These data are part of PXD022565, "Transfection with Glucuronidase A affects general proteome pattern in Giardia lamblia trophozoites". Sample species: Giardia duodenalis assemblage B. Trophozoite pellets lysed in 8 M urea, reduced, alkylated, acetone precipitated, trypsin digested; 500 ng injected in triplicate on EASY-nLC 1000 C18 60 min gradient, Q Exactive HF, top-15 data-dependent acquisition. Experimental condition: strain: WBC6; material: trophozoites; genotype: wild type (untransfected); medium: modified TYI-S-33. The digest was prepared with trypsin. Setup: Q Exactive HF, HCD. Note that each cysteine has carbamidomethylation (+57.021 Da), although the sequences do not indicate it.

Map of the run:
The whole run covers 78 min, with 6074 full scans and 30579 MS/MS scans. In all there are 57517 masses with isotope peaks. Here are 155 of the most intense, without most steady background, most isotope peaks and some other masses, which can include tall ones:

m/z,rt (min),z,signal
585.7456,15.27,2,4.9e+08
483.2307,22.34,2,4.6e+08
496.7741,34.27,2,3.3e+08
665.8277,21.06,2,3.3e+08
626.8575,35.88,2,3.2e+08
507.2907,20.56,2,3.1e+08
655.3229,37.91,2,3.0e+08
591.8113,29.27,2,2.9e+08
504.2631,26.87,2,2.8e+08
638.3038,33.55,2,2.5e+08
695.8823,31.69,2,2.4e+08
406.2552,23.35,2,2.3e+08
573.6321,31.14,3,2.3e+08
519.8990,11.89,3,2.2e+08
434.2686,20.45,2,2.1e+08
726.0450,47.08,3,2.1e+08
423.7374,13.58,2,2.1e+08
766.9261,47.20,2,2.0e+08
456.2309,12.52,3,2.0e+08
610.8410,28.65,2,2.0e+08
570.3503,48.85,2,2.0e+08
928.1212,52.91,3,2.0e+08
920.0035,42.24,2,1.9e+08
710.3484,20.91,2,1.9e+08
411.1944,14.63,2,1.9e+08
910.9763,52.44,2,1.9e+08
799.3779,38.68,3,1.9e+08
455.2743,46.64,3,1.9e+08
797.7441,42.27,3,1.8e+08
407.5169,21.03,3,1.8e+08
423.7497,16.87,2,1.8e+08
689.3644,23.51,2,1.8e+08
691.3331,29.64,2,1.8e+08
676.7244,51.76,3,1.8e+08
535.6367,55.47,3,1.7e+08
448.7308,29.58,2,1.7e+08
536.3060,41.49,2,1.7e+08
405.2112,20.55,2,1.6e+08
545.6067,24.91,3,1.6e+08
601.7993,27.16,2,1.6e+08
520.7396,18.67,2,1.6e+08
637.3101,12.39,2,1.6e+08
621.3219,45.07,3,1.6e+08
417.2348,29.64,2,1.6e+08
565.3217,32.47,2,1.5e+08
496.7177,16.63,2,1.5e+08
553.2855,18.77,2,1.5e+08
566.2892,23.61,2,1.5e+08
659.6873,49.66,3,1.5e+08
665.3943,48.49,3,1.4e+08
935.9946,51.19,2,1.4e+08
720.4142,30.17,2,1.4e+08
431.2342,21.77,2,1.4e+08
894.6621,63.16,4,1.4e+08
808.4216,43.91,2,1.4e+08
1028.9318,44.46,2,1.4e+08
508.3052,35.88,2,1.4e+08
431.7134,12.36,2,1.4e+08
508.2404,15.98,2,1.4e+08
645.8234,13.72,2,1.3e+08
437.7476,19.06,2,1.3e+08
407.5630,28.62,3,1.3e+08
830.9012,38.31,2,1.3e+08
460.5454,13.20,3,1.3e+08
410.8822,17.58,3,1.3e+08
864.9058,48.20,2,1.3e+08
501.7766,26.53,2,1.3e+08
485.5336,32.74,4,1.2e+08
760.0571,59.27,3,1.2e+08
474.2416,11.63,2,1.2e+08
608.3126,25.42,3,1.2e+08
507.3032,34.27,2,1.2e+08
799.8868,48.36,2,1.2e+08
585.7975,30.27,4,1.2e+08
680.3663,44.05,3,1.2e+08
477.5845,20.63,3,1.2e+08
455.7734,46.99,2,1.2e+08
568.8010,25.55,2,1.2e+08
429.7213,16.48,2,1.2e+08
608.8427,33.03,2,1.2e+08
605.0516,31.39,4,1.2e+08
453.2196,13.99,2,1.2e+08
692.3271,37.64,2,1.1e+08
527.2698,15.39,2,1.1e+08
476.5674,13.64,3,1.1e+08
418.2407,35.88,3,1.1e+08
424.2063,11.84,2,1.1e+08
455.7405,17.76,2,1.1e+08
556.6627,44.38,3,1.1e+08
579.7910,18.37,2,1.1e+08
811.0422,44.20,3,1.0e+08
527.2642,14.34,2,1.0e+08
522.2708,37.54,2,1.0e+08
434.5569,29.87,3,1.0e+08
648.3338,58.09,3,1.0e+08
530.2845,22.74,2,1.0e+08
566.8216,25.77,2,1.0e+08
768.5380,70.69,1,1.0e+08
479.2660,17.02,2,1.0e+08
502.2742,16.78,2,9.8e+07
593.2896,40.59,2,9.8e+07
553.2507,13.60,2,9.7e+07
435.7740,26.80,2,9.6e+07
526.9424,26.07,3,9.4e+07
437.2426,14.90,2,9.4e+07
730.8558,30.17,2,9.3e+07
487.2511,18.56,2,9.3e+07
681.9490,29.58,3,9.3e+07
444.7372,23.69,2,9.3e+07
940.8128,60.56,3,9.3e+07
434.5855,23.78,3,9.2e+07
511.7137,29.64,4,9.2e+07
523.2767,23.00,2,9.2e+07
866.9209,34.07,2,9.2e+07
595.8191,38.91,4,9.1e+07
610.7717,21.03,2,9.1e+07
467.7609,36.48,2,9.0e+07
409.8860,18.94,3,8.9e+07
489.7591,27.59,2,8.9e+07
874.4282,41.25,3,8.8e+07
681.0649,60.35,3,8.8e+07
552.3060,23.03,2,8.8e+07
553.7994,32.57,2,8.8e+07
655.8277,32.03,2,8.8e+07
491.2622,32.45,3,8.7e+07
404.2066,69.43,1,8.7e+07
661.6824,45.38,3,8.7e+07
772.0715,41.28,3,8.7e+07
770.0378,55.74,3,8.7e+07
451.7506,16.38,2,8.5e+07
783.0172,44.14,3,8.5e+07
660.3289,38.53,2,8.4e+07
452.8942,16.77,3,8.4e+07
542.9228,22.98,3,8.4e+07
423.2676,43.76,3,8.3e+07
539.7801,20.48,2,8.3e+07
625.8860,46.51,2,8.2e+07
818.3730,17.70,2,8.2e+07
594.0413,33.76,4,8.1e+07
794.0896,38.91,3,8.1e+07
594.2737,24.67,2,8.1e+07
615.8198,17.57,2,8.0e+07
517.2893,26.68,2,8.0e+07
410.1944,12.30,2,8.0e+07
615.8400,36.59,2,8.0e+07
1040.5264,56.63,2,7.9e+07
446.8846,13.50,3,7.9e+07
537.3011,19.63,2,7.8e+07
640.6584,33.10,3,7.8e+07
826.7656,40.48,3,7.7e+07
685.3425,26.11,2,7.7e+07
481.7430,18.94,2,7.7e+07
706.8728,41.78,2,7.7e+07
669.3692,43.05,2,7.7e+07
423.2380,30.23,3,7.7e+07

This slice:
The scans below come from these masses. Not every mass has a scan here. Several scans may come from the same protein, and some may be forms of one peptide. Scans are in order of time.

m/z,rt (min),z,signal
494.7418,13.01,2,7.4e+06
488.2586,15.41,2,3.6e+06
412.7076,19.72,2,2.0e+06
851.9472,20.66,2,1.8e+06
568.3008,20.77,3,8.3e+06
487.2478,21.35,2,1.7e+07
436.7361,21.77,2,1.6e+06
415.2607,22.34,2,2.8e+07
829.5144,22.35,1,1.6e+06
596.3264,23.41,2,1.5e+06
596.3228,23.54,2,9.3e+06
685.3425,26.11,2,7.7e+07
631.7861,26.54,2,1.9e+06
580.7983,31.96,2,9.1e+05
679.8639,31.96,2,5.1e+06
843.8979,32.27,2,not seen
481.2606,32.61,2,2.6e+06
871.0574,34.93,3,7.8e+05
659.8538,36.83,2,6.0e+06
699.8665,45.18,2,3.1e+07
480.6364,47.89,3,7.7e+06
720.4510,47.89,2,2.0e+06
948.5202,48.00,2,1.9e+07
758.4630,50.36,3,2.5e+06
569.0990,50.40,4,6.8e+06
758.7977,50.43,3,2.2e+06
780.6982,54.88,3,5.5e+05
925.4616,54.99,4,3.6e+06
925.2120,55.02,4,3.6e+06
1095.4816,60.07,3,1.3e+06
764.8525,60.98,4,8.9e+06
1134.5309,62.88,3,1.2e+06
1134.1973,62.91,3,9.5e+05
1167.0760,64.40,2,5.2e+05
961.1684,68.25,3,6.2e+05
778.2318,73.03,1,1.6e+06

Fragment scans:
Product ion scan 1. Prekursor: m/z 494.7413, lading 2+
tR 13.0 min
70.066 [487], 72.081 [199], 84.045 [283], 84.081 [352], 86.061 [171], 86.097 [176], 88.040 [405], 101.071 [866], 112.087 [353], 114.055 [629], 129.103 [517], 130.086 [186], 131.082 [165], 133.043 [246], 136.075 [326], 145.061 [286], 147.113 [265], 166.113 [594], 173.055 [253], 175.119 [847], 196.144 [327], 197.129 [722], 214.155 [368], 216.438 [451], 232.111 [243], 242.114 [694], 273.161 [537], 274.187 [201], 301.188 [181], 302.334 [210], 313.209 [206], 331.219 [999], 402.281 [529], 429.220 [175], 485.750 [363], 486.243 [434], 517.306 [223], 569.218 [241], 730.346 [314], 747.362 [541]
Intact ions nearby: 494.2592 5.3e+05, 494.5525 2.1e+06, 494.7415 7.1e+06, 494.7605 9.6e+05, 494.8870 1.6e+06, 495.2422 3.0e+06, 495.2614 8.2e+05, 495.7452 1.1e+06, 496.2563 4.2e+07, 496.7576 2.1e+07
First choice: (ac)-AQSDVDRR - 0.90
What each peak is: imm(V) at 72.081 | imm(Q-NH3) at 84.045 | a1 at 86.061 | imm(D) at 88.040 | imm(Q) at 101.071 | imm(R-NH3) at 112.087 | b1 at 114.055 | y1 at 175.119 | b2 at 242.114 | y4^2 at 273.161 | y2-H2O at 313.209 | y2 at 331.219 | y3-NH3 at 429.220 | y6-NH3 at 730.346

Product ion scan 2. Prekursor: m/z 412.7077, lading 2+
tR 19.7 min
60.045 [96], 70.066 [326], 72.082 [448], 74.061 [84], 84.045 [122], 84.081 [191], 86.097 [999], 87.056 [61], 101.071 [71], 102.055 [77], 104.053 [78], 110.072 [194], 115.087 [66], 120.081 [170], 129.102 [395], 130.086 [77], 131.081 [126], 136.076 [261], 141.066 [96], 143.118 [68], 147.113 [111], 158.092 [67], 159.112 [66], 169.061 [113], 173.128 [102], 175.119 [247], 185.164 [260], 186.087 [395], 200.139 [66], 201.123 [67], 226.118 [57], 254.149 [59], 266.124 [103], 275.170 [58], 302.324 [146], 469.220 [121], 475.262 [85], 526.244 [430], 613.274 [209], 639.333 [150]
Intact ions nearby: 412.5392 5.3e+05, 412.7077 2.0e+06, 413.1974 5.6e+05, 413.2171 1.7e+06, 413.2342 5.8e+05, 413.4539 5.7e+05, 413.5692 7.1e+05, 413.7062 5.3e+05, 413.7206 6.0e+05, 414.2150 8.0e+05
First choice: ANIGYMR - 0.99
What each peak is: imm(L/I) at 86.097 | imm(N) at 87.056 | imm(M) at 104.053 | imm(Y) at 136.076 | a2 at 158.092 | b2-NH3 at 169.061 | y1 at 175.119 | b2 at 186.087 | y3 at 469.220 | y4 at 526.244 | y5 at 639.333

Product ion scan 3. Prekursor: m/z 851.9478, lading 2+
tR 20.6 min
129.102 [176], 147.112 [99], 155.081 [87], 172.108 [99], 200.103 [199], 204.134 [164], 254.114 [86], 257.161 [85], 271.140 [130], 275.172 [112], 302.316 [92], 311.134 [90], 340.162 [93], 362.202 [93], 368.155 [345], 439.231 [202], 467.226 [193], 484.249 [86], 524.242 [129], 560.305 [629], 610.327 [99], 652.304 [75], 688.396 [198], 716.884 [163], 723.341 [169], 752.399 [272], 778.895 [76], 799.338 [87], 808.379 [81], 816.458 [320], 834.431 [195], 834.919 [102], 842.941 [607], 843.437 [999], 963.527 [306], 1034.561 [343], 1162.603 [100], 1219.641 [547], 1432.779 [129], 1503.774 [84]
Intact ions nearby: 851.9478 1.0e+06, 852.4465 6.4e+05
First choice: QAAGGVGQAFGAKPTSAGK - 0.99
What each peak is: y1-H2O at 129.102 | y1 at 147.112 | a2 at 172.108 | b2 at 200.103 | y2 at 204.134 | b3-NH3 at 254.114 | y3-H2O at 257.161 | b3 at 271.140 | y3 at 275.172 | b4-NH3 at 311.134 | y4 at 362.202 | b5-NH3 at 368.155 | b6-NH3 at 467.226 | b6 at 484.249 | b7-NH3 at 524.242 | y6 at 560.305 | y13^2 at 610.327 | b8-NH3 at 652.304 | y7 at 688.396 | y16^2 at 716.884 | b9-NH3 at 723.341 | y17^2 at 752.399 | b18^2 at 778.895 | y9 at 816.458 | prec-H2O^2 at 842.941 | prec-NH3^2 at 843.437 | y10 at 963.527 | y11 at 1034.561 | y13 at 1219.641 | y17 at 1503.774

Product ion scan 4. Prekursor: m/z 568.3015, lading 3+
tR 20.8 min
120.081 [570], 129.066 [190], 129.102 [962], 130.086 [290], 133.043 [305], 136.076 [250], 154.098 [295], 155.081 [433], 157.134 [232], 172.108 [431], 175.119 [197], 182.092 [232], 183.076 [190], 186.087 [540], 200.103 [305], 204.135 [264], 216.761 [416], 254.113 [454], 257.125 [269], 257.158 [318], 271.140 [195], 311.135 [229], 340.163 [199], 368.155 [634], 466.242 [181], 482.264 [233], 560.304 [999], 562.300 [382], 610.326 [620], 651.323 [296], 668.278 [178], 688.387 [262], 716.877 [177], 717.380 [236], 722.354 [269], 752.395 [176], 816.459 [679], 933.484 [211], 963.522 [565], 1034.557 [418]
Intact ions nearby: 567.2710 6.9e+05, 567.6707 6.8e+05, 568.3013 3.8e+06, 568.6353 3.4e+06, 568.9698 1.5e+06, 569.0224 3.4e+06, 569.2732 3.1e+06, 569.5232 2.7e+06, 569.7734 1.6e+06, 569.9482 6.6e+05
The same neutral mass as scan 3, in a different charge state and at about the same time. The peaks in common include that scan's y6, y7, y9, y10, y11, y13^2, y16^2 and y17^2.
First choice: QAAGGVGQAFGAKPTSAGK - 0.99
What each peak is: imm(F) at 120.081 | AG internal at 129.066 | y1-H2O at 129.102 | y1-NH3 at 130.086 | a2 at 172.108 | b2-H2O at 182.092 | b2-NH3 at 183.076 | GQ internal at 186.087 | b2 at 200.103 | y2 at 204.135 | b3-NH3 at 254.113 | GQA internal at 257.125 | y3-H2O at 257.158 | b3 at 271.140 | b4-NH3 at 311.135 | b5-NH3 at 368.155 | b6-H2O at 466.242 | y10^2 at 482.264 | y6 at 560.304 | prec-H2O^3 at 562.300 | y13^2 at 610.326 | b8-H2O at 651.323 | y7 at 688.387 | y16^2 at 716.877 | y16^2 M+1 at 717.380 | b9-H2O at 722.354 | y17^2 at 752.395 | y9 at 816.459 | y10 at 963.522 | y11 at 1034.557

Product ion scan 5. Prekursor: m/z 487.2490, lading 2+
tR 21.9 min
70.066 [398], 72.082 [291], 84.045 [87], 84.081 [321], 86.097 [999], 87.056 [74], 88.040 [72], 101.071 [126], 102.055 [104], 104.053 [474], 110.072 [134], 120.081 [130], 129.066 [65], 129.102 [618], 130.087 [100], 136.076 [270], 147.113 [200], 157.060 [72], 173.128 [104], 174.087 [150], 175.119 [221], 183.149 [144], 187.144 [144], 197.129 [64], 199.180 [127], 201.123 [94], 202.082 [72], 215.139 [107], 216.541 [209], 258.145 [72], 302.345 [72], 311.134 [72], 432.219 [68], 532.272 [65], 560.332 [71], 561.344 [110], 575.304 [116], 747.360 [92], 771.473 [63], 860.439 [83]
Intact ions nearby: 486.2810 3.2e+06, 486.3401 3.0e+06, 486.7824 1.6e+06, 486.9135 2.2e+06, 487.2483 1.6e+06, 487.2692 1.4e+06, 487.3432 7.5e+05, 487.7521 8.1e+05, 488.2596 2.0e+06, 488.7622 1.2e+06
First choice: EAQLDIER - 0.90
Protein: Thioredoxin domain-containing protein (QR46_0085, A0A132P0U6)
What each peak is: imm(E-H2O) at 84.045 | imm(L/I) at 86.097 | imm(D) at 88.040 | imm(Q) at 101.071 | a1 at 102.055 | y1 at 175.119 | b3-H2O at 311.134 | y4 at 532.272

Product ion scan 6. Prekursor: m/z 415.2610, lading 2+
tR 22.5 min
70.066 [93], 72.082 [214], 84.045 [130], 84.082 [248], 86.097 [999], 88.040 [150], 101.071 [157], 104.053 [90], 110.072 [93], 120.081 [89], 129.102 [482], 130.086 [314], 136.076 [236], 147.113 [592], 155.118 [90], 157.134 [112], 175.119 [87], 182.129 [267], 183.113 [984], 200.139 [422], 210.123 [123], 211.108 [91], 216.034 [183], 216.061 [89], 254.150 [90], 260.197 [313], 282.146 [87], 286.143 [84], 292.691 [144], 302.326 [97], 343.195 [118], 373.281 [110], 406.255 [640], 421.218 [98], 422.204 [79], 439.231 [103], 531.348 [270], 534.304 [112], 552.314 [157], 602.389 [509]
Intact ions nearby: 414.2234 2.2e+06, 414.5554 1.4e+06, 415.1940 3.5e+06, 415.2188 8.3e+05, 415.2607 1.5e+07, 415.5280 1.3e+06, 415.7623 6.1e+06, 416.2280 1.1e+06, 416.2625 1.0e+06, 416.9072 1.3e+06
First choice: QVAGTLLK - 0.99
What each peak is: imm(V) at 72.082 | imm(Q-NH3) at 84.045 | imm(K-NH3) at 84.082 | imm(L/I) at 86.097 | a1 at 101.071 | y1-H2O at 129.102 | y1-NH3 at 130.086 | y1 at 147.113 | a2 at 200.139 | b2-H2O at 210.123 | b2-NH3 at 211.108 | y2 at 260.197 | b3-NH3 at 282.146 | y6-H2O^2 at 292.691 | AGTL internal at 343.195 | y3 at 373.281 | prec-H2O^2 at 406.255 | b5-H2O at 439.231 | y5 at 531.348 | b6-H2O at 552.314 | y6 at 602.389

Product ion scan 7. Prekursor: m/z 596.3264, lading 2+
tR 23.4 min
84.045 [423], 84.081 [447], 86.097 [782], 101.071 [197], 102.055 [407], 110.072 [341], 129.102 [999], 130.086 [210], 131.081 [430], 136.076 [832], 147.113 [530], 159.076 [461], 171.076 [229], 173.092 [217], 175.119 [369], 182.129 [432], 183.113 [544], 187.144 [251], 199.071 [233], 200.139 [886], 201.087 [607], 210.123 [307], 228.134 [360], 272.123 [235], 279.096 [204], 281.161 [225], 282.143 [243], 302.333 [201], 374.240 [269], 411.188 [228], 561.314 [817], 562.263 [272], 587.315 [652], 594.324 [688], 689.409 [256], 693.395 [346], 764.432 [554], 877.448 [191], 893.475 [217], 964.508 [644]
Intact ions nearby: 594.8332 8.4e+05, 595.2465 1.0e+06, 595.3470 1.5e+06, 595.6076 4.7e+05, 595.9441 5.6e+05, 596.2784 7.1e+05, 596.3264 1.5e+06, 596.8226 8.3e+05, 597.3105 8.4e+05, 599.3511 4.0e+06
First choice: QVAEAVGYGAVK - 0.90
What each peak is: imm(E-H2O) at 84.045 | imm(K-NH3) at 84.081 | a1 at 101.071 | imm(E) at 102.055 | y1-H2O at 129.102 | y1-NH3 at 130.086 | imm(Y) at 136.076 | y1 at 147.113 | AE-CO internal at 173.092 | a2 at 200.139 | AE internal at 201.087 | b2-H2O at 210.123 | b2 at 228.134 | AEA internal at 272.123 | b3-H2O at 281.161 | b3-NH3 at 282.143 | y4 at 374.240 | b4-NH3 at 411.188 | prec-H2O^2 at 587.315 | y6 at 594.324 | y7 at 693.395 | y8 at 764.432 | y9 at 893.475 | y10 at 964.508

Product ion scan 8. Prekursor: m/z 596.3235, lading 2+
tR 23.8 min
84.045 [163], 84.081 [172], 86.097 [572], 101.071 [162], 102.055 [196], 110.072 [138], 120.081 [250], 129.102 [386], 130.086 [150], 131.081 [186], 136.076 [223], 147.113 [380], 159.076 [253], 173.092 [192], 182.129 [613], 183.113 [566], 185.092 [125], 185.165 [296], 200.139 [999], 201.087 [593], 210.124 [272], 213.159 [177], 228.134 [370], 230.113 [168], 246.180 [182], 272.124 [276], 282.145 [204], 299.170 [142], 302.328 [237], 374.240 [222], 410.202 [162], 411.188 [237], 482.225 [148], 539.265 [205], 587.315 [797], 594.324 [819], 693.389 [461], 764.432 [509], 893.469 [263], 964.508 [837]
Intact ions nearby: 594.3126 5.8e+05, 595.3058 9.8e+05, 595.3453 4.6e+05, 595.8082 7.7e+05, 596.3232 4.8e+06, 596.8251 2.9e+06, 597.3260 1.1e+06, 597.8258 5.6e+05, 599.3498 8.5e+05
Same precursor as scan 7 and at about the same time. Recurring here: scan 7's b2, y1, y4, y6, y7, y8, y9 and y10.
First choice: QVAEAVGYGAVK - 0.99
What each peak is: imm(E-H2O) at 84.045 | imm(K-NH3) at 84.081 | a1 at 101.071 | imm(E) at 102.055 | y1-H2O at 129.102 | y1-NH3 at 130.086 | imm(Y) at 136.076 | y1 at 147.113 | AE-CO internal at 173.092 | a2 at 200.139 | AE internal at 201.087 | b2-H2O at 210.124 | b2 at 228.134 | y2 at 246.180 | AEA internal at 272.124 | b3-NH3 at 282.145 | b3 at 299.170 | y4 at 374.240 | b4-H2O at 410.202 | b4-NH3 at 411.188 | b5-NH3 at 482.225 | prec-H2O^2 at 587.315 | y6 at 594.324 | y7 at 693.389 | y8 at 764.432 | y9 at 893.469 | y10 at 964.508

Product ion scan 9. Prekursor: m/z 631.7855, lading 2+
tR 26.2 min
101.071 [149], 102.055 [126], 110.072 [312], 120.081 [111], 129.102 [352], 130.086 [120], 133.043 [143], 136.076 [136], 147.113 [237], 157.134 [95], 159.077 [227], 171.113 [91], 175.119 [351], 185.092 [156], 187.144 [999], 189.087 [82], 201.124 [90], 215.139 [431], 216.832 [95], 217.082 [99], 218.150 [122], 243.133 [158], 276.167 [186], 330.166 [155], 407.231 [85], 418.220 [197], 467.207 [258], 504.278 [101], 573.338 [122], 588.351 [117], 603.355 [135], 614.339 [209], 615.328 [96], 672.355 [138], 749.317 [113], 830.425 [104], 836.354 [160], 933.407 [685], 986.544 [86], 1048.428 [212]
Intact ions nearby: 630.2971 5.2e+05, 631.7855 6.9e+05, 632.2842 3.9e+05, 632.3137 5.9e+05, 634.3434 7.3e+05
First choice: TLDPSTDDGWR - 0.99
What each peak is: y1 at 175.119 | PS internal at 185.092 | a2 at 187.144 | ST internal at 189.087 | b2 at 215.139 | TD internal at 217.082 | b3 at 330.166 | y3 at 418.220 | y8^2 at 467.207 | y6 at 749.317 | y7 at 836.354 | y8 at 933.407 | y9 at 1048.428

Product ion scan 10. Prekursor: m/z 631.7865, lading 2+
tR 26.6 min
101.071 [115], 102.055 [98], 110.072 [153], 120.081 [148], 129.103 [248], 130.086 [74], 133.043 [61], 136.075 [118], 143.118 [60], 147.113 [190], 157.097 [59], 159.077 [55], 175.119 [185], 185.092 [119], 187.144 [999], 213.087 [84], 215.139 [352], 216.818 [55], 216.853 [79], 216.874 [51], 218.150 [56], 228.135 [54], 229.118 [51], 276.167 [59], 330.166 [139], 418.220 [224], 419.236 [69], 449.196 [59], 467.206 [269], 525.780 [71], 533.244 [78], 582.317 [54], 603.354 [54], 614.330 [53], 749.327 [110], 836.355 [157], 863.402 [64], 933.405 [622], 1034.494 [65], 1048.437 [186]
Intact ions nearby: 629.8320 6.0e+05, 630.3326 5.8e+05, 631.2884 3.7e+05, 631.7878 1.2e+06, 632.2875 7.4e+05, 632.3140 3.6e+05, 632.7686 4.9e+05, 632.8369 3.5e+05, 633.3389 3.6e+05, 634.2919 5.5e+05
Same precursor as scan 9 and at about the same time. The peaks in common include that scan's b3, y1, y3, y6, y7, y8, y8^2 and y9.
First choice: TLDPSTDDGWR - 0.99
What each peak is: PS-CO internal at 157.097 | y1 at 175.119 | PS internal at 185.092 | a2 at 187.144 | DP internal at 213.087 | b2 at 215.139 | LD internal at 229.118 | b3 at 330.166 | y3 at 418.220 | y8^2 at 467.206 | y4 at 533.244 | y6 at 749.327 | y7 at 836.355 | y8 at 933.405 | y9 at 1048.437

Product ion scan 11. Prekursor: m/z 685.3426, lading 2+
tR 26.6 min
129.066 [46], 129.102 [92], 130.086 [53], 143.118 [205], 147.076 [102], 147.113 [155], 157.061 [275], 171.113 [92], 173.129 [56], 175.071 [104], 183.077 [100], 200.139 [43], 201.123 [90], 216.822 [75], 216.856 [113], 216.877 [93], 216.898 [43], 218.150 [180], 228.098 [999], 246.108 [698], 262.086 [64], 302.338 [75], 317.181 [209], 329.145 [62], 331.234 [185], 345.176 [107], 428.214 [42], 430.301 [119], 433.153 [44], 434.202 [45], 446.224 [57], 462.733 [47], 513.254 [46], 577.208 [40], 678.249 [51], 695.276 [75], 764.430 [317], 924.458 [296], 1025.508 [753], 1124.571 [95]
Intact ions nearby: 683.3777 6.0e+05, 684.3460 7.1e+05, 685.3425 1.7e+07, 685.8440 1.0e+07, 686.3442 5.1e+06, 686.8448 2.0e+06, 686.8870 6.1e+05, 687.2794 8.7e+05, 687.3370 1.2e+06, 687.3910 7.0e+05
First choice: SSAVTCGNYVLAK - 0.99
What each peak is: y1-H2O at 129.102 | y1-NH3 at 130.086 | AV-CO internal at 143.118 | a2 at 147.076 | y1 at 147.113 | b2-H2O at 157.061 | AV internal at 171.113 | b2 at 175.071 | y2-H2O at 200.139 | y2-NH3 at 201.123 | y2 at 218.150 | b3-H2O at 228.098 | b3 at 246.108 | TC internal at 262.086 | a4 at 317.181 | y3 at 331.234 | b4 at 345.176 | b5-H2O at 428.214 | y4 at 430.301 | GNYV internal at 434.202 | b5 at 446.224 | y8^2 at 462.733 | y9^2 at 513.254 | y7 at 764.430 | y8 at 924.458 | y9 at 1025.508 | y10 at 1124.571

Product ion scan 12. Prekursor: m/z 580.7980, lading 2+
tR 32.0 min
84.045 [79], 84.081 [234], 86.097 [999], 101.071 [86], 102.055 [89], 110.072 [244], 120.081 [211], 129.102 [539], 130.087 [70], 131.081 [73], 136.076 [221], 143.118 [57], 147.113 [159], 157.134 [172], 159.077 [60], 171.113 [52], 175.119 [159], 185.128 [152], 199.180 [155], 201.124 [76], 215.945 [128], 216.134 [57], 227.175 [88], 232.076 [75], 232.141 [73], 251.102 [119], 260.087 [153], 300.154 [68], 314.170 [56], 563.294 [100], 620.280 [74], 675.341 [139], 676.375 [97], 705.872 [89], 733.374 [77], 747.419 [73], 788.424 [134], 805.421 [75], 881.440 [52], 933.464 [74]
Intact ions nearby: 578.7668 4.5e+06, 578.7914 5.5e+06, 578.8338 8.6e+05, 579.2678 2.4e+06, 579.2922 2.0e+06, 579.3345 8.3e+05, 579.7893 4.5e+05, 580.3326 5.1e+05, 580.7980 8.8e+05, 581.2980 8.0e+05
First choice: SGDILSAGLDGR - 0.90
Protein: Serine/Threonine-protein kinase pkwA/putative WD40 family protein (QR46_2232, A0A132NUN0)
What each peak is: imm(L/I) at 86.097 | y1 at 175.119 | y2 at 232.141 | b3 at 260.087 | y7 at 675.341 | y8 at 788.424

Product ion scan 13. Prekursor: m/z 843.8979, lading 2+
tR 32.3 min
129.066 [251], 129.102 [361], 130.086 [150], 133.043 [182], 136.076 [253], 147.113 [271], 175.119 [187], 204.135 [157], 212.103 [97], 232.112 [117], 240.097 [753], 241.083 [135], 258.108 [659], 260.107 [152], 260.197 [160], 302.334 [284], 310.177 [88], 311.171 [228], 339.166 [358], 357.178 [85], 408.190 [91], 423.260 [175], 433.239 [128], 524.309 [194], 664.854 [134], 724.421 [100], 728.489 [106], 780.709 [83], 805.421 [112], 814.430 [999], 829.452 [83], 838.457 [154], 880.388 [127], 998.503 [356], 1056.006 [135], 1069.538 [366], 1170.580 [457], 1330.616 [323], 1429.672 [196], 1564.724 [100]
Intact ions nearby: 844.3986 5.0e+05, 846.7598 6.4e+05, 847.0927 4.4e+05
First choice: EQVCTACNSLTYLK - 0.99
What each peak is: y1-H2O at 129.102 | y1-NH3 at 130.086 | imm(C(cam)) at 133.043 | imm(Y) at 136.076 | y1 at 147.113 | VC-CO internal at 232.112 | b2-H2O at 240.097 | b2-NH3 at 241.083 | b2 at 258.108 | VC internal at 260.107 | y2 at 260.197 | b3-H2O at 339.166 | b3 at 357.178 | y3 at 423.260 | y4 at 524.309 | y6 at 724.421 | y7 at 838.457 | y8 at 998.503 | y9 at 1069.538 | y10 at 1170.580 | y11 at 1330.616 | y12 at 1429.672

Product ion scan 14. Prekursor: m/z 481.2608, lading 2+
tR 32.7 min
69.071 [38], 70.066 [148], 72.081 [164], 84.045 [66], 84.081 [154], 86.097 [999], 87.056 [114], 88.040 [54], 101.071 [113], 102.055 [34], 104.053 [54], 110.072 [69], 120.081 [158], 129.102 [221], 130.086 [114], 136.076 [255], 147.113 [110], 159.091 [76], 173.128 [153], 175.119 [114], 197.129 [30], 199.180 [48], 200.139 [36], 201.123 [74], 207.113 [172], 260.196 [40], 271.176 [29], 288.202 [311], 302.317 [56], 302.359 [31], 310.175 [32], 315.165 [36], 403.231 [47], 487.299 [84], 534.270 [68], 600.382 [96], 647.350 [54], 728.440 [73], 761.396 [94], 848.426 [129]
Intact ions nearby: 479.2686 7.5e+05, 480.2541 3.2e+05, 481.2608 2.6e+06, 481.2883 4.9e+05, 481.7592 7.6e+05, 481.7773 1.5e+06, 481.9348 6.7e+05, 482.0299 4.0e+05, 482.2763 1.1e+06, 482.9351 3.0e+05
First choice: ISNLMDIR - 0.99
What each peak is: imm(L/I) at 86.097 | imm(N) at 87.056 | imm(D) at 88.040 | imm(M) at 104.053 | a2 at 173.128 | y1 at 175.119 | b2 at 201.123 | y2-NH3 at 271.176 | y2 at 288.202 | b3 at 315.165 | y3 at 403.231 | y4 at 534.270 | y5 at 647.350 | y6 at 761.396 | y7 at 848.426

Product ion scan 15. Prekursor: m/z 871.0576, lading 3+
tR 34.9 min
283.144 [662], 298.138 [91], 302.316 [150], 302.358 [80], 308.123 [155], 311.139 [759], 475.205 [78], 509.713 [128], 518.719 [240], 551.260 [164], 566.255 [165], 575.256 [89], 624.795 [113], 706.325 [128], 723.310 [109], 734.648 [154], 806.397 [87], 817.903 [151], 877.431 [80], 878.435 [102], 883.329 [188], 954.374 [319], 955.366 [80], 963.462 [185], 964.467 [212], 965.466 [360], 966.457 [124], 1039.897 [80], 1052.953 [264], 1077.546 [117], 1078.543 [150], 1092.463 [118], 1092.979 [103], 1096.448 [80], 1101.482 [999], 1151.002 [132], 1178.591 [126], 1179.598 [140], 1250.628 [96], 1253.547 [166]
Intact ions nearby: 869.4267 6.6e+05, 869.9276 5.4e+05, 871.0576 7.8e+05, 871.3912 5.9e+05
First choice: YFVPPDTDASHQSIVACGDTSGMR - 0.90
What each peak is: a2 at 283.144 | b2 at 311.139 | y10-NH3^2 at 518.719 | y5 at 551.260 | y11-NH3^2 at 575.256 | y7 at 723.310 | y8 at 883.329 | y9 at 954.374 | y20^2 at 1052.953 | y21-H2O^2 at 1092.463 | y21-NH3^2 at 1092.979 | y21^2 at 1101.482 | y22^2 at 1151.002 | y12 at 1253.547

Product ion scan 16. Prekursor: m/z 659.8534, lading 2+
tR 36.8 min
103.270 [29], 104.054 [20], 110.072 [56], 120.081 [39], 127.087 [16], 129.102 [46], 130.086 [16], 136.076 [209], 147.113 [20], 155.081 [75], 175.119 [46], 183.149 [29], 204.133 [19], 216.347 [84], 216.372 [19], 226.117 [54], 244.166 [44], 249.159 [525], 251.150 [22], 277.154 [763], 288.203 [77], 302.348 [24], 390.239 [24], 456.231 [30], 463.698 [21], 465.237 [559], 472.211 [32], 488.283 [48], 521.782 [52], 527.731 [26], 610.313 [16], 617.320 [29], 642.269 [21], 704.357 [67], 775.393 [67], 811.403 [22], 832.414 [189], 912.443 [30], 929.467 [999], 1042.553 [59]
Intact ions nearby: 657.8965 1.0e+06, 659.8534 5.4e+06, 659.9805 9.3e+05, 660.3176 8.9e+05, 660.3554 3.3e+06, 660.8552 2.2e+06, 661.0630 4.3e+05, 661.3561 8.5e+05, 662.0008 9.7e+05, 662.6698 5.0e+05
First choice: YLIPGASEAELR - 0.99
What each peak is: PG-CO internal at 127.087 | imm(Y) at 136.076 | PG internal at 155.081 | y1 at 175.119 | PGA internal at 226.117 | a2 at 249.159 | b2 at 277.154 | y2 at 288.203 | b3 at 390.239 | y9-H2O^2 at 456.231 | y9^2 at 465.237 | y4 at 488.283 | y10^2 at 521.782 | y5 at 617.320 | y6 at 704.357 | y7 at 775.393 | y8 at 832.414 | y9-NH3 at 912.443 | y9 at 929.467 | y10 at 1042.553

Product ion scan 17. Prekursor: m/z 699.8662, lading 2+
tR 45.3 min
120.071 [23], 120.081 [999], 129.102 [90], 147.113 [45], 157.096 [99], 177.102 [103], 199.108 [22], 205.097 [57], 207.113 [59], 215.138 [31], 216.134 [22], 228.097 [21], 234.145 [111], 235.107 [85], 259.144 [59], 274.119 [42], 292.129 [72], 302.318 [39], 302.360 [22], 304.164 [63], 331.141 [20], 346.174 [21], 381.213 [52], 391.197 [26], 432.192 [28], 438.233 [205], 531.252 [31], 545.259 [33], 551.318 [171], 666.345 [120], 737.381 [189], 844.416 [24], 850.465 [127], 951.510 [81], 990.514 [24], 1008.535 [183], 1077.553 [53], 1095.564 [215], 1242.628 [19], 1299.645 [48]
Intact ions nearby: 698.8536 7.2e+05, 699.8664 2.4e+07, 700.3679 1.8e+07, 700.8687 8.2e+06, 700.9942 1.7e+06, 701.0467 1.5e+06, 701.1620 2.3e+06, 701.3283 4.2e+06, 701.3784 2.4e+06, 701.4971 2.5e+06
First choice: VGFSGTLADIGFSK - 0.99
What each peak is: imm(F) at 120.081 | a2 at 129.102 | y1 at 147.113 | b2 at 157.096 | GF-CO internal at 177.102 | GF internal at 205.097 | FS-CO internal at 207.113 | TL internal at 215.138 | y2-H2O at 216.134 | y2 at 234.145 | FS internal at 235.107 | GFS-H2O internal at 274.119 | GFS internal at 292.129 | b3 at 304.164 | y3 at 381.213 | b4 at 391.197 | y4 at 438.233 | b6-H2O at 531.252 | y5 at 551.318 | y6 at 666.345 | y7 at 737.381 | y8 at 850.465 | y9 at 951.510 | y10-H2O at 990.514 | y10 at 1008.535 | y11-H2O at 1077.553 | y11 at 1095.564 | y12 at 1242.628 | y13 at 1299.645

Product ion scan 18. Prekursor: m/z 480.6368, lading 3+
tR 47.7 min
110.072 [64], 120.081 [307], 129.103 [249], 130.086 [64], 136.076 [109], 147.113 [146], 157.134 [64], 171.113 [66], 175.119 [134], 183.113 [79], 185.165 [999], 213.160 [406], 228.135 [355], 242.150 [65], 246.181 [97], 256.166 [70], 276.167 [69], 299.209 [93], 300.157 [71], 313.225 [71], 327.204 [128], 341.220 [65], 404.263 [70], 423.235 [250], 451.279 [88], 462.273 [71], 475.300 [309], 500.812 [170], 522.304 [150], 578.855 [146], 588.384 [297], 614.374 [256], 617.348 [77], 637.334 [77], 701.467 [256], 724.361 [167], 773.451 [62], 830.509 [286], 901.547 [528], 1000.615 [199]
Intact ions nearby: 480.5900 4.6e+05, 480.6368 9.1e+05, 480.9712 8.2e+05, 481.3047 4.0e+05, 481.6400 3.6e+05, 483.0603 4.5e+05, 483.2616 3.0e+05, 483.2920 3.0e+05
First choice: VLAGVVAELIATRK - 0.99
What each peak is: y1-H2O at 129.103 | y1-NH3 at 130.086 | y1 at 147.113 | VA internal at 171.113 | a2 at 185.165 | b2 at 213.160 | AGV internal at 228.135 | LAG internal at 242.150 | GVV internal at 256.166 | VAE internal at 300.157 | a4 at 313.225 | AGVV internal at 327.204 | b4 at 341.220 | y3 at 404.263 | y8^2 at 451.279 | y4 at 475.300 | y9^2 at 500.812 | y11^2 at 578.855 | y5 at 588.384 | y12^2 at 614.374 | y6 at 701.467 | y7 at 830.509 | y8 at 901.547 | y9 at 1000.615

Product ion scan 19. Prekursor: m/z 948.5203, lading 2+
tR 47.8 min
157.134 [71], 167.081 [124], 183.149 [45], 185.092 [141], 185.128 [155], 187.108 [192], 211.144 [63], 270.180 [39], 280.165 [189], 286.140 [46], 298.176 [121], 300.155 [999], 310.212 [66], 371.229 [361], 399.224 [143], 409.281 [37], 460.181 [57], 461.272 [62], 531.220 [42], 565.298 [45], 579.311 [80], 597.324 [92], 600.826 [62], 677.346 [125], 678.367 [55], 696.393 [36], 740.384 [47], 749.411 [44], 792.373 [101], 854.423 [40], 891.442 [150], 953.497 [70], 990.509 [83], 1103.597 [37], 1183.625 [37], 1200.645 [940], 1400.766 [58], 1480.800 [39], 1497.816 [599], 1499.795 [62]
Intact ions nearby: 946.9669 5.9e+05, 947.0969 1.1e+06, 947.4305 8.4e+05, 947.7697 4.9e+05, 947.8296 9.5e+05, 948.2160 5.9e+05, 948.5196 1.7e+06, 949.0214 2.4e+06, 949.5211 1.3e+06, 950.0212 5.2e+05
First choice: IADVPSIPLVVDTDNVTK - 0.99
What each peak is: a2 at 157.134 | PS-H2O internal at 167.081 | IP-CO internal at 183.149 | PS internal at 185.092 | b2 at 185.128 | IP internal at 211.144 | PSI-H2O internal at 280.165 | ADV internal at 286.140 | PSI internal at 298.176 | b3 at 300.155 | PLV internal at 310.212 | a4 at 371.229 | b4 at 399.224 | PLVV internal at 409.281 | y4 at 461.272 | b6-H2O at 565.298 | y11^2 at 600.826 | y6 at 677.346 | b7 at 696.393 | y14^2 at 749.411 | y7 at 792.373 | y8 at 891.442 | y9 at 990.509 | y10 at 1103.597 | y11-NH3 at 1183.625 | y11 at 1200.645 | y13 at 1400.766 | y14-NH3 at 1480.800 | y14 at 1497.816

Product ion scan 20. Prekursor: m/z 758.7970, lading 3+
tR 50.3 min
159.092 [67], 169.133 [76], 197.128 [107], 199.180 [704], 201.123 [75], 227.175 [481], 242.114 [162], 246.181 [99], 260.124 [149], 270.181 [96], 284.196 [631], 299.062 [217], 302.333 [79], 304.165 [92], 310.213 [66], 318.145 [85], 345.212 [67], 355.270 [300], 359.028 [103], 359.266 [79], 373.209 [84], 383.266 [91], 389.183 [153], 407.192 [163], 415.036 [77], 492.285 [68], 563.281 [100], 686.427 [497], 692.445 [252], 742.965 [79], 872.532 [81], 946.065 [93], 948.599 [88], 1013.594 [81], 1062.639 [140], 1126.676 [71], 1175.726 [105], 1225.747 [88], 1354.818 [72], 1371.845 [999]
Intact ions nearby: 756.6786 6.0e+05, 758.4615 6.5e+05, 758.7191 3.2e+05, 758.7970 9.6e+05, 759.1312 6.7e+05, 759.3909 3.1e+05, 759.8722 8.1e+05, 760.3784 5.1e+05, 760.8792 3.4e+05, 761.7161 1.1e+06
First choice: LLGVFSTAIPVLNGAKPHVIVK as its M+1 isotope - 0.99
What each peak is: PV-CO internal at 169.133 | PV internal at 197.128 | a2 at 199.180 | b2 at 227.175 | STA-H2O internal at 242.114 | y2 at 246.181 | STA internal at 260.124 | LGV internal at 270.181 | b3 at 284.196 | GVF internal at 304.165 | IPV internal at 310.213 | a4 at 355.270 | y3 at 359.266 | STAI internal at 373.209 | b4 at 383.266 | FSTA internal at 407.192 | y13^2 at 686.427 | y6 at 692.445 | y14^2 at 742.965 | y17^2 at 872.532 | y18^2 at 946.065 | y9 at 948.599 | y10 at 1062.639 | y11 at 1175.726 | y13-NH3 at 1354.818 | y13 at 1371.845

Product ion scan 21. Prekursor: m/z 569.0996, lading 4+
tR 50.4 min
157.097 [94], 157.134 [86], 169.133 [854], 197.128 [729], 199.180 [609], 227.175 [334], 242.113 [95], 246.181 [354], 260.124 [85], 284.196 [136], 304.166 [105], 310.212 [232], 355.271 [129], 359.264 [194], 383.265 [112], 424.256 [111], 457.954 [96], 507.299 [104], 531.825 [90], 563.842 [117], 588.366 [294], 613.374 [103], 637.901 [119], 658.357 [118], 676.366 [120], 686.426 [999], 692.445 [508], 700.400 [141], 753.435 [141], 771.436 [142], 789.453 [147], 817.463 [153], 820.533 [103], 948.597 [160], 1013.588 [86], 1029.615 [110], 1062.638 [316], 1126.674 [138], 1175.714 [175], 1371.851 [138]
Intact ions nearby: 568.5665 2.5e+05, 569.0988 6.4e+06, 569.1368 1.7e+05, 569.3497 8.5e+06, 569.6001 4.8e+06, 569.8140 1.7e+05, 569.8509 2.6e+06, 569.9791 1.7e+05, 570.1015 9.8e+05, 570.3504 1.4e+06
First choice: LLGVFSTAIPVLNGAKPHVIVK - 0.99
What each peak is: GV internal at 157.097 | PV-CO internal at 169.133 | PV internal at 197.128 | a2 at 199.180 | b2 at 227.175 | STA-H2O internal at 242.113 | y2 at 246.181 | STA internal at 260.124 | b3 at 284.196 | GVF internal at 304.166 | IPV internal at 310.212 | a4 at 355.271 | y3 at 359.264 | b4 at 383.265 | PVLN internal at 424.256 | y13^3 at 457.954 | y10^2 at 531.825 | y11^2 at 588.366 | y12^2 at 637.901 | y13^2 at 686.426 | y6 at 692.445 | b7-H2O at 700.400 | b8-H2O at 771.436 | b8 at 789.453 | y7 at 820.533 | y9 at 948.597 | y10 at 1062.638 | y11 at 1175.714 | y13 at 1371.851

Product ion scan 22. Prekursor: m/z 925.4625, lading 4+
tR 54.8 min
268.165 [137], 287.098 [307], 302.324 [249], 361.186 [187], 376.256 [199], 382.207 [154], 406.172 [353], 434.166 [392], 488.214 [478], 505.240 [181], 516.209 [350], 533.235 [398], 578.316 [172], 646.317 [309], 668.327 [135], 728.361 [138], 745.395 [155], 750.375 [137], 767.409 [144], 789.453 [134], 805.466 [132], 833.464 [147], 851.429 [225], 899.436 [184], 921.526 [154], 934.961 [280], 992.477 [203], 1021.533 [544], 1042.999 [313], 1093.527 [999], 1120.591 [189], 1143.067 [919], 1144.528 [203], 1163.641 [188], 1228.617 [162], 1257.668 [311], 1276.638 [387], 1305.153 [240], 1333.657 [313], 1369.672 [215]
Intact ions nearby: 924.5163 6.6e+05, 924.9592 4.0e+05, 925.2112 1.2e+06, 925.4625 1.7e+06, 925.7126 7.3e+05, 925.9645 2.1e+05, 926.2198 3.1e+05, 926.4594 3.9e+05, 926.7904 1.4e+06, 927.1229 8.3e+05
First choice: GDNFVIVTNAGGPGIVTTDAFETYHVGMAALSDKTK as its M+2 isotope - 0.95
What each peak is: PGI internal at 268.165 | b3 at 287.098 | NFV internal at 361.186 | y3 at 376.256 | a4 at 406.172 | b4 at 434.166 | a5 at 505.240 | b5-NH3 at 516.209 | b5 at 533.235 | y5 at 578.316 | b6 at 646.317 | b7-NH3 at 728.361 | b7 at 745.395 | y8 at 833.464 | y24^3 at 851.429 | y16^2 at 899.436 | y17^2 at 934.961 | y18^2 at 992.477 | y10 at 1021.533 | y19^2 at 1042.999 | y20^2 at 1093.527 | y11 at 1120.591 | y21^2 at 1143.067 | y12 at 1257.668 | y24^2 at 1276.638 | y25^2 at 1305.153 | y26^2 at 1333.657

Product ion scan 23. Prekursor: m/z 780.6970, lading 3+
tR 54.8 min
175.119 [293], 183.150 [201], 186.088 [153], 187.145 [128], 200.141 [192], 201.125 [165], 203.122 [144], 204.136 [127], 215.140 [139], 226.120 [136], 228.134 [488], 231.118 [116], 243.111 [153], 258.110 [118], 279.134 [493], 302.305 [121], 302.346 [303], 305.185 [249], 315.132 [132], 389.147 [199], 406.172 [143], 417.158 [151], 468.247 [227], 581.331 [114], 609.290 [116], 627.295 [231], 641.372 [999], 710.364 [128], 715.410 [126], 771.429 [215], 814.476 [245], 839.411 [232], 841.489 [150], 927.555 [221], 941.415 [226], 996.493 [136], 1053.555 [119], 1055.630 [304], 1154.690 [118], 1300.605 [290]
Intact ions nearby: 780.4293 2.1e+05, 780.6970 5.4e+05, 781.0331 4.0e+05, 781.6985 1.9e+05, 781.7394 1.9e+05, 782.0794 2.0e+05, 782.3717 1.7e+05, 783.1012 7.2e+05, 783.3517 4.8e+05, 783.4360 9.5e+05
First choice: QCQPIGQEVSCTLEELYTGK - 0.99
What each peak is: y2 at 204.136 | y3 at 305.185 | GQE internal at 315.132 | b3 at 417.158 | y4 at 468.247 | y5 at 581.331 | b5-H2O at 609.290 | b5 at 627.295 | y6 at 710.364 | y7 at 839.411 | b8 at 941.415 | y9 at 1053.555 | y11 at 1300.605

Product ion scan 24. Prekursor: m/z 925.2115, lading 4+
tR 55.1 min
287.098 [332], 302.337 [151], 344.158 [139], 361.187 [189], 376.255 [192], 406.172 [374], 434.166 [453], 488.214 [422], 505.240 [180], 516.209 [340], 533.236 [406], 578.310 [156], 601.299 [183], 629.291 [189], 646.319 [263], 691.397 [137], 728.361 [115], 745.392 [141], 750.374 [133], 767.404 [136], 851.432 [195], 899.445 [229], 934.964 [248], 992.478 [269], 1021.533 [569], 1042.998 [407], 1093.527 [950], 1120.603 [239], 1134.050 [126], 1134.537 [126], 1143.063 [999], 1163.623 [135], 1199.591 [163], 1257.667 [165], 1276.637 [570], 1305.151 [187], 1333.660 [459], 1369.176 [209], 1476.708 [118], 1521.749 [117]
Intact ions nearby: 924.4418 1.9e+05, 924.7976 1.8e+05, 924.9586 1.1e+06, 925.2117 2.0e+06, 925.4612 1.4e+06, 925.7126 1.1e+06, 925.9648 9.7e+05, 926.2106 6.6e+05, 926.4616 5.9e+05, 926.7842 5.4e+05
First choice: GDNFVIVTNAGGPGIVTTDAFETYHVGMAALSDKTK as its M+1 isotope - 0.98
What each peak is: b3 at 287.098 | TNAG internal at 344.158 | NFV internal at 361.187 | y3 at 376.255 | a4 at 406.172 | b4 at 434.166 | a5 at 505.240 | b5-NH3 at 516.209 | b5 at 533.236 | y5 at 578.310 | b6-NH3 at 629.291 | b6 at 646.319 | y6 at 691.397 | b7-NH3 at 728.361 | b7 at 745.392 | y24^3 at 851.432 | y16^2 at 899.445 | y17^2 at 934.964 | y18^2 at 992.478 | y10 at 1021.533 | y19^2 at 1042.998 | y20^2 at 1093.527 | y11 at 1120.603 | y21-H2O^2 at 1134.050 | y21-NH3^2 at 1134.537 | y21^2 at 1143.063 | y22^2 at 1199.591 | y12 at 1257.667 | y24^2 at 1276.637 | y25^2 at 1305.151 | y26^2 at 1333.660 | y27^2 at 1369.176 | y29^2 at 1476.708

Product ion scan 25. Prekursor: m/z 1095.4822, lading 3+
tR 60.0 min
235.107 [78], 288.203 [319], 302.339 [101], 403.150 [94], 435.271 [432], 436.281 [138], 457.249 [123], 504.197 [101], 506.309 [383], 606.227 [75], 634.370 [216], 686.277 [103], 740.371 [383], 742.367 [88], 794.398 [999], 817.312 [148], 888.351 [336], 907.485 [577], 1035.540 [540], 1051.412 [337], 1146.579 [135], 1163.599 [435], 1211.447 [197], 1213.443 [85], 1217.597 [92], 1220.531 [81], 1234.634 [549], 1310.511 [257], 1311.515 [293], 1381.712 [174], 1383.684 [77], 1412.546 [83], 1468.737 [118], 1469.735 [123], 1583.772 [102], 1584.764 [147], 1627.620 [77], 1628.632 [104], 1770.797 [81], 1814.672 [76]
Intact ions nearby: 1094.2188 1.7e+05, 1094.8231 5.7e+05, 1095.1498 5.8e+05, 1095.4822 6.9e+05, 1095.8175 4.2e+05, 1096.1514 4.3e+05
First choice: MVCHGTMAYCVTTDADSFAQQICQAFIR as its M+3 isotope - 0.99
What each peak is: AY internal at 235.107 | y2 at 288.203 | y3 at 435.271 | y4 at 506.309 | b10^2 at 606.227 | y5 at 634.370 | b6 at 686.277 | y6 at 794.398 | b7 at 817.312 | b8 at 888.351 | y7 at 907.485 | y8 at 1035.540 | b9 at 1051.412 | y9-NH3 at 1146.579 | y9 at 1163.599 | b10 at 1211.447 | y10-NH3 at 1217.597 | y10 at 1234.634 | b11 at 1310.511 | b11 M+1 at 1311.515 | y11 at 1381.712 | y12 at 1468.737 | y12 M+1 at 1469.735 | y13 at 1583.772 | y13 M+1 at 1584.764 | b14 at 1627.620 | b14 M+1 at 1628.632

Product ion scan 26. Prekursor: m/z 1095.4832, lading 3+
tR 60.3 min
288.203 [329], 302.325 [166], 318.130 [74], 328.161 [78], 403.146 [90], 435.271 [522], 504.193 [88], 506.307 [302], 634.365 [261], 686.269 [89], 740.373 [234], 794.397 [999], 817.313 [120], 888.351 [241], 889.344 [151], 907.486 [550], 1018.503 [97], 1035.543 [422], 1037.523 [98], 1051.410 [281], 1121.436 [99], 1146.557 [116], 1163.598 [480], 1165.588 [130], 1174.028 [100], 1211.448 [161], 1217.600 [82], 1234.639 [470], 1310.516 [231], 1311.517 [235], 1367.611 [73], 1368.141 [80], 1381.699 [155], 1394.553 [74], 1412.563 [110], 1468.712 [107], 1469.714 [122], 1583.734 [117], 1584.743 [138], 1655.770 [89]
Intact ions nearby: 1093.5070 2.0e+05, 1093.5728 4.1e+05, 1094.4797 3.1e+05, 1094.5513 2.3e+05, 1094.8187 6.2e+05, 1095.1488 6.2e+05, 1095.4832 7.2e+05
First choice: MVCHGTMAYCVTTDADSFAQQICQAFIR as its M+3 isotope - 0.99
What each peak is: y2 at 288.203 | TTD internal at 318.130 | AQQ internal at 328.161 | TDAD internal at 403.146 | y3 at 435.271 | y4 at 506.307 | y5 at 634.365 | b6 at 686.269 | y6 at 794.397 | b7 at 817.313 | b8 at 888.351 | y7 at 907.486 | y8-NH3 at 1018.503 | y8 at 1035.543 | b9 at 1051.410 | y9-NH3 at 1146.557 | y9 at 1163.598 | b10 at 1211.448 | y10-NH3 at 1217.600 | y10 at 1234.639 | b11 at 1310.516 | b11 M+1 at 1311.517 | y11 at 1381.699

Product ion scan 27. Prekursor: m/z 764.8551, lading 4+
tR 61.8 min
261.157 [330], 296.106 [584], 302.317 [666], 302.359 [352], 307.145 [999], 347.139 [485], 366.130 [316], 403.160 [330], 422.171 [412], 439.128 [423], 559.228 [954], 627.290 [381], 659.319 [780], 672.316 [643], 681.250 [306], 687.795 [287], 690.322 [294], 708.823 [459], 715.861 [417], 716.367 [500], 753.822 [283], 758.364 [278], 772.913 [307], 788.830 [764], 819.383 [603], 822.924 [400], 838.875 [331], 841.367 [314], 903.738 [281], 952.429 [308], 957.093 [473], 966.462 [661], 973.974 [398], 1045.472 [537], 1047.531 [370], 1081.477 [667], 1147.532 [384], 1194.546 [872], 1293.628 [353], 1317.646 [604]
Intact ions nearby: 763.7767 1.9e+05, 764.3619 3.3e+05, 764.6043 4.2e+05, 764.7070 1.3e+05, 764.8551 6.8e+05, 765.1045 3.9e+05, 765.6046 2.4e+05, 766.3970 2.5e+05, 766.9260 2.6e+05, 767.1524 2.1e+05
First choice: no reliable match
Several fragments fit a peptide of similar m/z: SVCYDEAGNRLHSAMAVLDFFLHDCK [z=4] - y2 at 307.145 | b3 at 347.139 | y3 at 422.171 | y4 at 559.228 | y5 at 672.316 | y6 at 819.383 | y8 at 1081.477 | y10 at 1293.628

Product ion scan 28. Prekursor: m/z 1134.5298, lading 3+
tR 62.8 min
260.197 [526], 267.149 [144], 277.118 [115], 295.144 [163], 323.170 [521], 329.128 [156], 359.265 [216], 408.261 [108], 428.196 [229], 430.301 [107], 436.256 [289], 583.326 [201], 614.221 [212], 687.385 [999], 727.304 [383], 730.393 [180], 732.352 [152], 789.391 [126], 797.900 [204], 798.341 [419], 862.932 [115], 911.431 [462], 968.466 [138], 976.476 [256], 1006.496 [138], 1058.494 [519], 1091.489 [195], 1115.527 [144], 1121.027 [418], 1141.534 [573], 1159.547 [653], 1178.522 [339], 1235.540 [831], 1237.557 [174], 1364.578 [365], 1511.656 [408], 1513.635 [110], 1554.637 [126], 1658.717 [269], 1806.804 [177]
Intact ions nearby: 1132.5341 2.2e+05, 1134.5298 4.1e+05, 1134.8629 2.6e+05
First choice: MSEEHIALFTPPQLFFFEGSDCEPCAVLK as its M+2 isotope - 0.99
Protein: Thioredoxin domain-containing protein (QR46_0085, A0A132P0U6)
What each peak is: y2 at 260.197 | FF-CO internal at 267.149 | FE internal at 277.118 | FF internal at 295.144 | PPQ internal at 323.170 | PCA internal at 329.128 | y3 at 359.265 | PCAV internal at 428.196 | y4 at 430.301 | PPQL internal at 436.256 | PPQLF internal at 583.326 | b5 at 614.221 | y6 at 687.385 | b6 at 727.304 | PPQLFF internal at 730.393 | b13-H2O^2 at 732.352 | b14-NH3^2 at 789.391 | b14^2 at 797.900 | b7 at 798.341 | b15-NH3^2 at 862.932 | b8 at 911.431 | y8 at 976.476 | b9 at 1058.494 | y9 at 1091.489 | y19^2 at 1121.027 | b10-H2O at 1141.534 | b10 at 1159.547 | y10 at 1178.522 | y11 at 1235.540 | y12 at 1364.578 | y13 at 1511.656 | y14 at 1658.717

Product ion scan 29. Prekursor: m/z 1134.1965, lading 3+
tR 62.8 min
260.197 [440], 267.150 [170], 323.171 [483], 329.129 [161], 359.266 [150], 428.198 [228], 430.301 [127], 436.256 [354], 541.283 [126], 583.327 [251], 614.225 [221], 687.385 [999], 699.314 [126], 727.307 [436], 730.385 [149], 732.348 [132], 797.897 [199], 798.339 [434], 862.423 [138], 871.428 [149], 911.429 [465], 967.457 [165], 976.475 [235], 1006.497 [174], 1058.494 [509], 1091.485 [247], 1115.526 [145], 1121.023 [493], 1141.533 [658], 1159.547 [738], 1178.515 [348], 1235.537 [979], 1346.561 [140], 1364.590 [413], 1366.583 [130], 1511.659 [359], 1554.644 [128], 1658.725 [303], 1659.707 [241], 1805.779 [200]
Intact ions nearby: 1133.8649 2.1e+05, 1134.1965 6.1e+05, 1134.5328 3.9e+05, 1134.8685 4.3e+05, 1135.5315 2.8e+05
First choice: MSEEHIALFTPPQLFFFEGSDCEPCAVLK as its M+1 isotope - 0.99
Protein: Thioredoxin domain-containing protein (QR46_0085, A0A132P0U6)
What each peak is: y2 at 260.197 | PPQ internal at 323.171 | PCA internal at 329.129 | y3 at 359.266 | PCAV internal at 428.198 | y4 at 430.301 | PPQL internal at 436.256 | PCAVL internal at 541.283 | PPQLF internal at 583.327 | b5 at 614.225 | y6 at 687.385 | a6 at 699.314 | b6 at 727.307 | b13-H2O^2 at 732.348 | b14^2 at 797.897 | b7 at 798.339 | b15-H2O^2 at 862.423 | b15^2 at 871.428 | b8 at 911.429 | b9 at 1058.494 | y9 at 1091.485 | y19^2 at 1121.023 | b10-H2O at 1141.533 | b10 at 1159.547 | y10 at 1178.515 | y11 at 1235.537 | y12-H2O at 1346.561 | y12 at 1364.590 | y13 at 1511.659 | y14 at 1658.725 | y15 at 1805.779

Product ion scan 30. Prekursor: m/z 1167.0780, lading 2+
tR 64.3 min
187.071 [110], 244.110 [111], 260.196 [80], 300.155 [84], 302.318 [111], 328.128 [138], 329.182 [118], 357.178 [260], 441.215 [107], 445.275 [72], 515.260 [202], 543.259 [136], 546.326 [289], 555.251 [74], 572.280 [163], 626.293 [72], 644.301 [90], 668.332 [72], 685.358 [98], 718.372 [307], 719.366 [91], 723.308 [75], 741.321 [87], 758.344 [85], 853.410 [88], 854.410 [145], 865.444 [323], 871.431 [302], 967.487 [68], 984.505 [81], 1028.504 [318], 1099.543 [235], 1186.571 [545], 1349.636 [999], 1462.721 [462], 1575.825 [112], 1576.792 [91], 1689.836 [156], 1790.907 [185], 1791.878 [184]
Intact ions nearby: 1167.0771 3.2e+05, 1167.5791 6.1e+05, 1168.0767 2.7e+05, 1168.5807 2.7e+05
First choice: DALGWTNLIYSAYFGDTNAIK - 0.99
What each peak is: b2 at 187.071 | GW internal at 244.110 | y2 at 260.196 | b3 at 300.155 | a4 at 329.182 | b4 at 357.178 | y4 at 445.275 | a5 at 515.260 | b5 at 543.259 | y5 at 546.326 | b6-H2O at 626.293 | b6 at 644.301 | y7 at 718.372 | b7-NH3 at 741.321 | b7 at 758.344 | b8-H2O at 853.410 | b8-NH3 at 854.410 | y8 at 865.444 | b8 at 871.431 | b9-NH3 at 967.487 | b9 at 984.505 | y9 at 1028.504 | y10 at 1099.543 | y11 at 1186.571 | y12 at 1349.636 | y13 at 1462.721 | y14 at 1575.825 | y15 at 1689.836 | y16 at 1790.907

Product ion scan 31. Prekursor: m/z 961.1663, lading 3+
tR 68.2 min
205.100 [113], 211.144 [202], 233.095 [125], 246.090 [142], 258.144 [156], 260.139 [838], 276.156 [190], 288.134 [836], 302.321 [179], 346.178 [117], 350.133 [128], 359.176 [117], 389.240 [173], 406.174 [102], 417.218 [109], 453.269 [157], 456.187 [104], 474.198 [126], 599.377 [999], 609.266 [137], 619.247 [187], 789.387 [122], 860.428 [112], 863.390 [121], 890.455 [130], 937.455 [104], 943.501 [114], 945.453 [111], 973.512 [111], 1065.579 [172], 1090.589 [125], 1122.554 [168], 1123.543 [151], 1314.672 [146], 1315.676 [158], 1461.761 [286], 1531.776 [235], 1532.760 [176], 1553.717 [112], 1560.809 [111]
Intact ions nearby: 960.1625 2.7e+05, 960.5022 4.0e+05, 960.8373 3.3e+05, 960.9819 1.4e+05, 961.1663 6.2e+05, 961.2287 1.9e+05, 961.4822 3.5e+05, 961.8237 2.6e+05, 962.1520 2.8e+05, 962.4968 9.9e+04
First choice: TWEGYIGAGVATLVFSHFCAIPLIEK as its M+2 isotope - 0.90
What each peak is: IP internal at 211.144 | y2-H2O at 258.144 | a2 at 260.139 | y2 at 276.156 | b2 at 288.134 | EGY internal at 350.133 | y3 at 389.240 | PLIE internal at 453.269 | b4-H2O at 456.187 | b4 at 474.198 | y5 at 599.377 | b5-H2O at 619.247 | y20^2 at 1065.579 | y9 at 1090.589 | y11 at 1314.672 | y11 M+1 at 1315.676 | y12 at 1461.761 | y13 at 1560.809

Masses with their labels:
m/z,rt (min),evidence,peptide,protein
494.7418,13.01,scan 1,(ac)-AQSDVDRR,-
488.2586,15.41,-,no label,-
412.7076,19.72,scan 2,ANIGYMR,-
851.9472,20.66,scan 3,QAAGGVGQAFGAKPTSAGK,-
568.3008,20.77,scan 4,QAAGGVGQAFGAKPTSAGK,-
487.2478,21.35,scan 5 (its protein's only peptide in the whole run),EAQLDIER,Thioredoxin domain-containing protein (A0A132P0U6) (rests on one peptide)
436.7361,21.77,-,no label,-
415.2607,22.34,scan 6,QVAGTLLK,-
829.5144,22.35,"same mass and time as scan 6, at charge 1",QVAGTLLK,-
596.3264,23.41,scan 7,QVAEAVGYGAVK,-
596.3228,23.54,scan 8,QVAEAVGYGAVK,-
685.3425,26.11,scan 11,SSAVTCGNYVLAK,-
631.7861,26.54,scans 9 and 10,TLDPSTDDGWR,-
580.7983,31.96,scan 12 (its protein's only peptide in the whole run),SGDILSAGLDGR,Serine/Threonine-protein kinase pkwA/putative WD40 family protein (A0A132NUN0) (rests on one peptide)
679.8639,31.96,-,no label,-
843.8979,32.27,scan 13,EQVCTACNSLTYLK,-
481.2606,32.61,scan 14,ISNLMDIR,-
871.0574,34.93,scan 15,YFVPPDTDASHQSIVACGDTSGMR,-
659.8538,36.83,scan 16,YLIPGASEAELR,-
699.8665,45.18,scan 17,VGFSGTLADIGFSK,-
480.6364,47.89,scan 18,VLAGVVAELIATRK,-
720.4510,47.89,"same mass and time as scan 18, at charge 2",VLAGVVAELIATRK,-
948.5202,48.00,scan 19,IADVPSIPLVVDTDNVTK,-
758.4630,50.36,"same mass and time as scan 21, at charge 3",LLGVFSTAIPVLNGAKPHVIVK,-
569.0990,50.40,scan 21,LLGVFSTAIPVLNGAKPHVIVK,-
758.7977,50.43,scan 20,LLGVFSTAIPVLNGAKPHVIVK as its M+1 isotope,-
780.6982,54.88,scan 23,QCQPIGQEVSCTLEELYTGK,-
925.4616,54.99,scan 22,GDNFVIVTNAGGPGIVTTDAFETYHVGMAALSDKTK as its M+2 isotope,-
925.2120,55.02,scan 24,GDNFVIVTNAGGPGIVTTDAFETYHVGMAALSDKTK as its M+1 isotope,-
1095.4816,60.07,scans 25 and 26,MVCHGTMAYCVTTDADSFAQQICQAFIR as its M+3 isotope,-
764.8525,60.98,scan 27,no label,-
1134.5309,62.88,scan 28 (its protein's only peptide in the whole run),MSEEHIALFTPPQLFFFEGSDCEPCAVLK as its M+2 isotope,Thioredoxin domain-containing protein (A0A132P0U6) (rests on one peptide)
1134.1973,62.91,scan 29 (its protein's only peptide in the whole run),MSEEHIALFTPPQLFFFEGSDCEPCAVLK as its M+1 isotope,Thioredoxin domain-containing protein (A0A132P0U6) (rests on one peptide)
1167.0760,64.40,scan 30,DALGWTNLIYSAYFGDTNAIK,-
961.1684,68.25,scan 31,TWEGYIGAGVATLVFSHFCAIPLIEK as its M+2 isotope,-
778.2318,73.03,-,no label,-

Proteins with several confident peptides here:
- Scans 5, 28 and 29: 2 peptides of Thioredoxin domain-containing protein (QR46_0085, A0A132P0U6). These scans cover residues 42-49 and 162-190 of its 345 residues.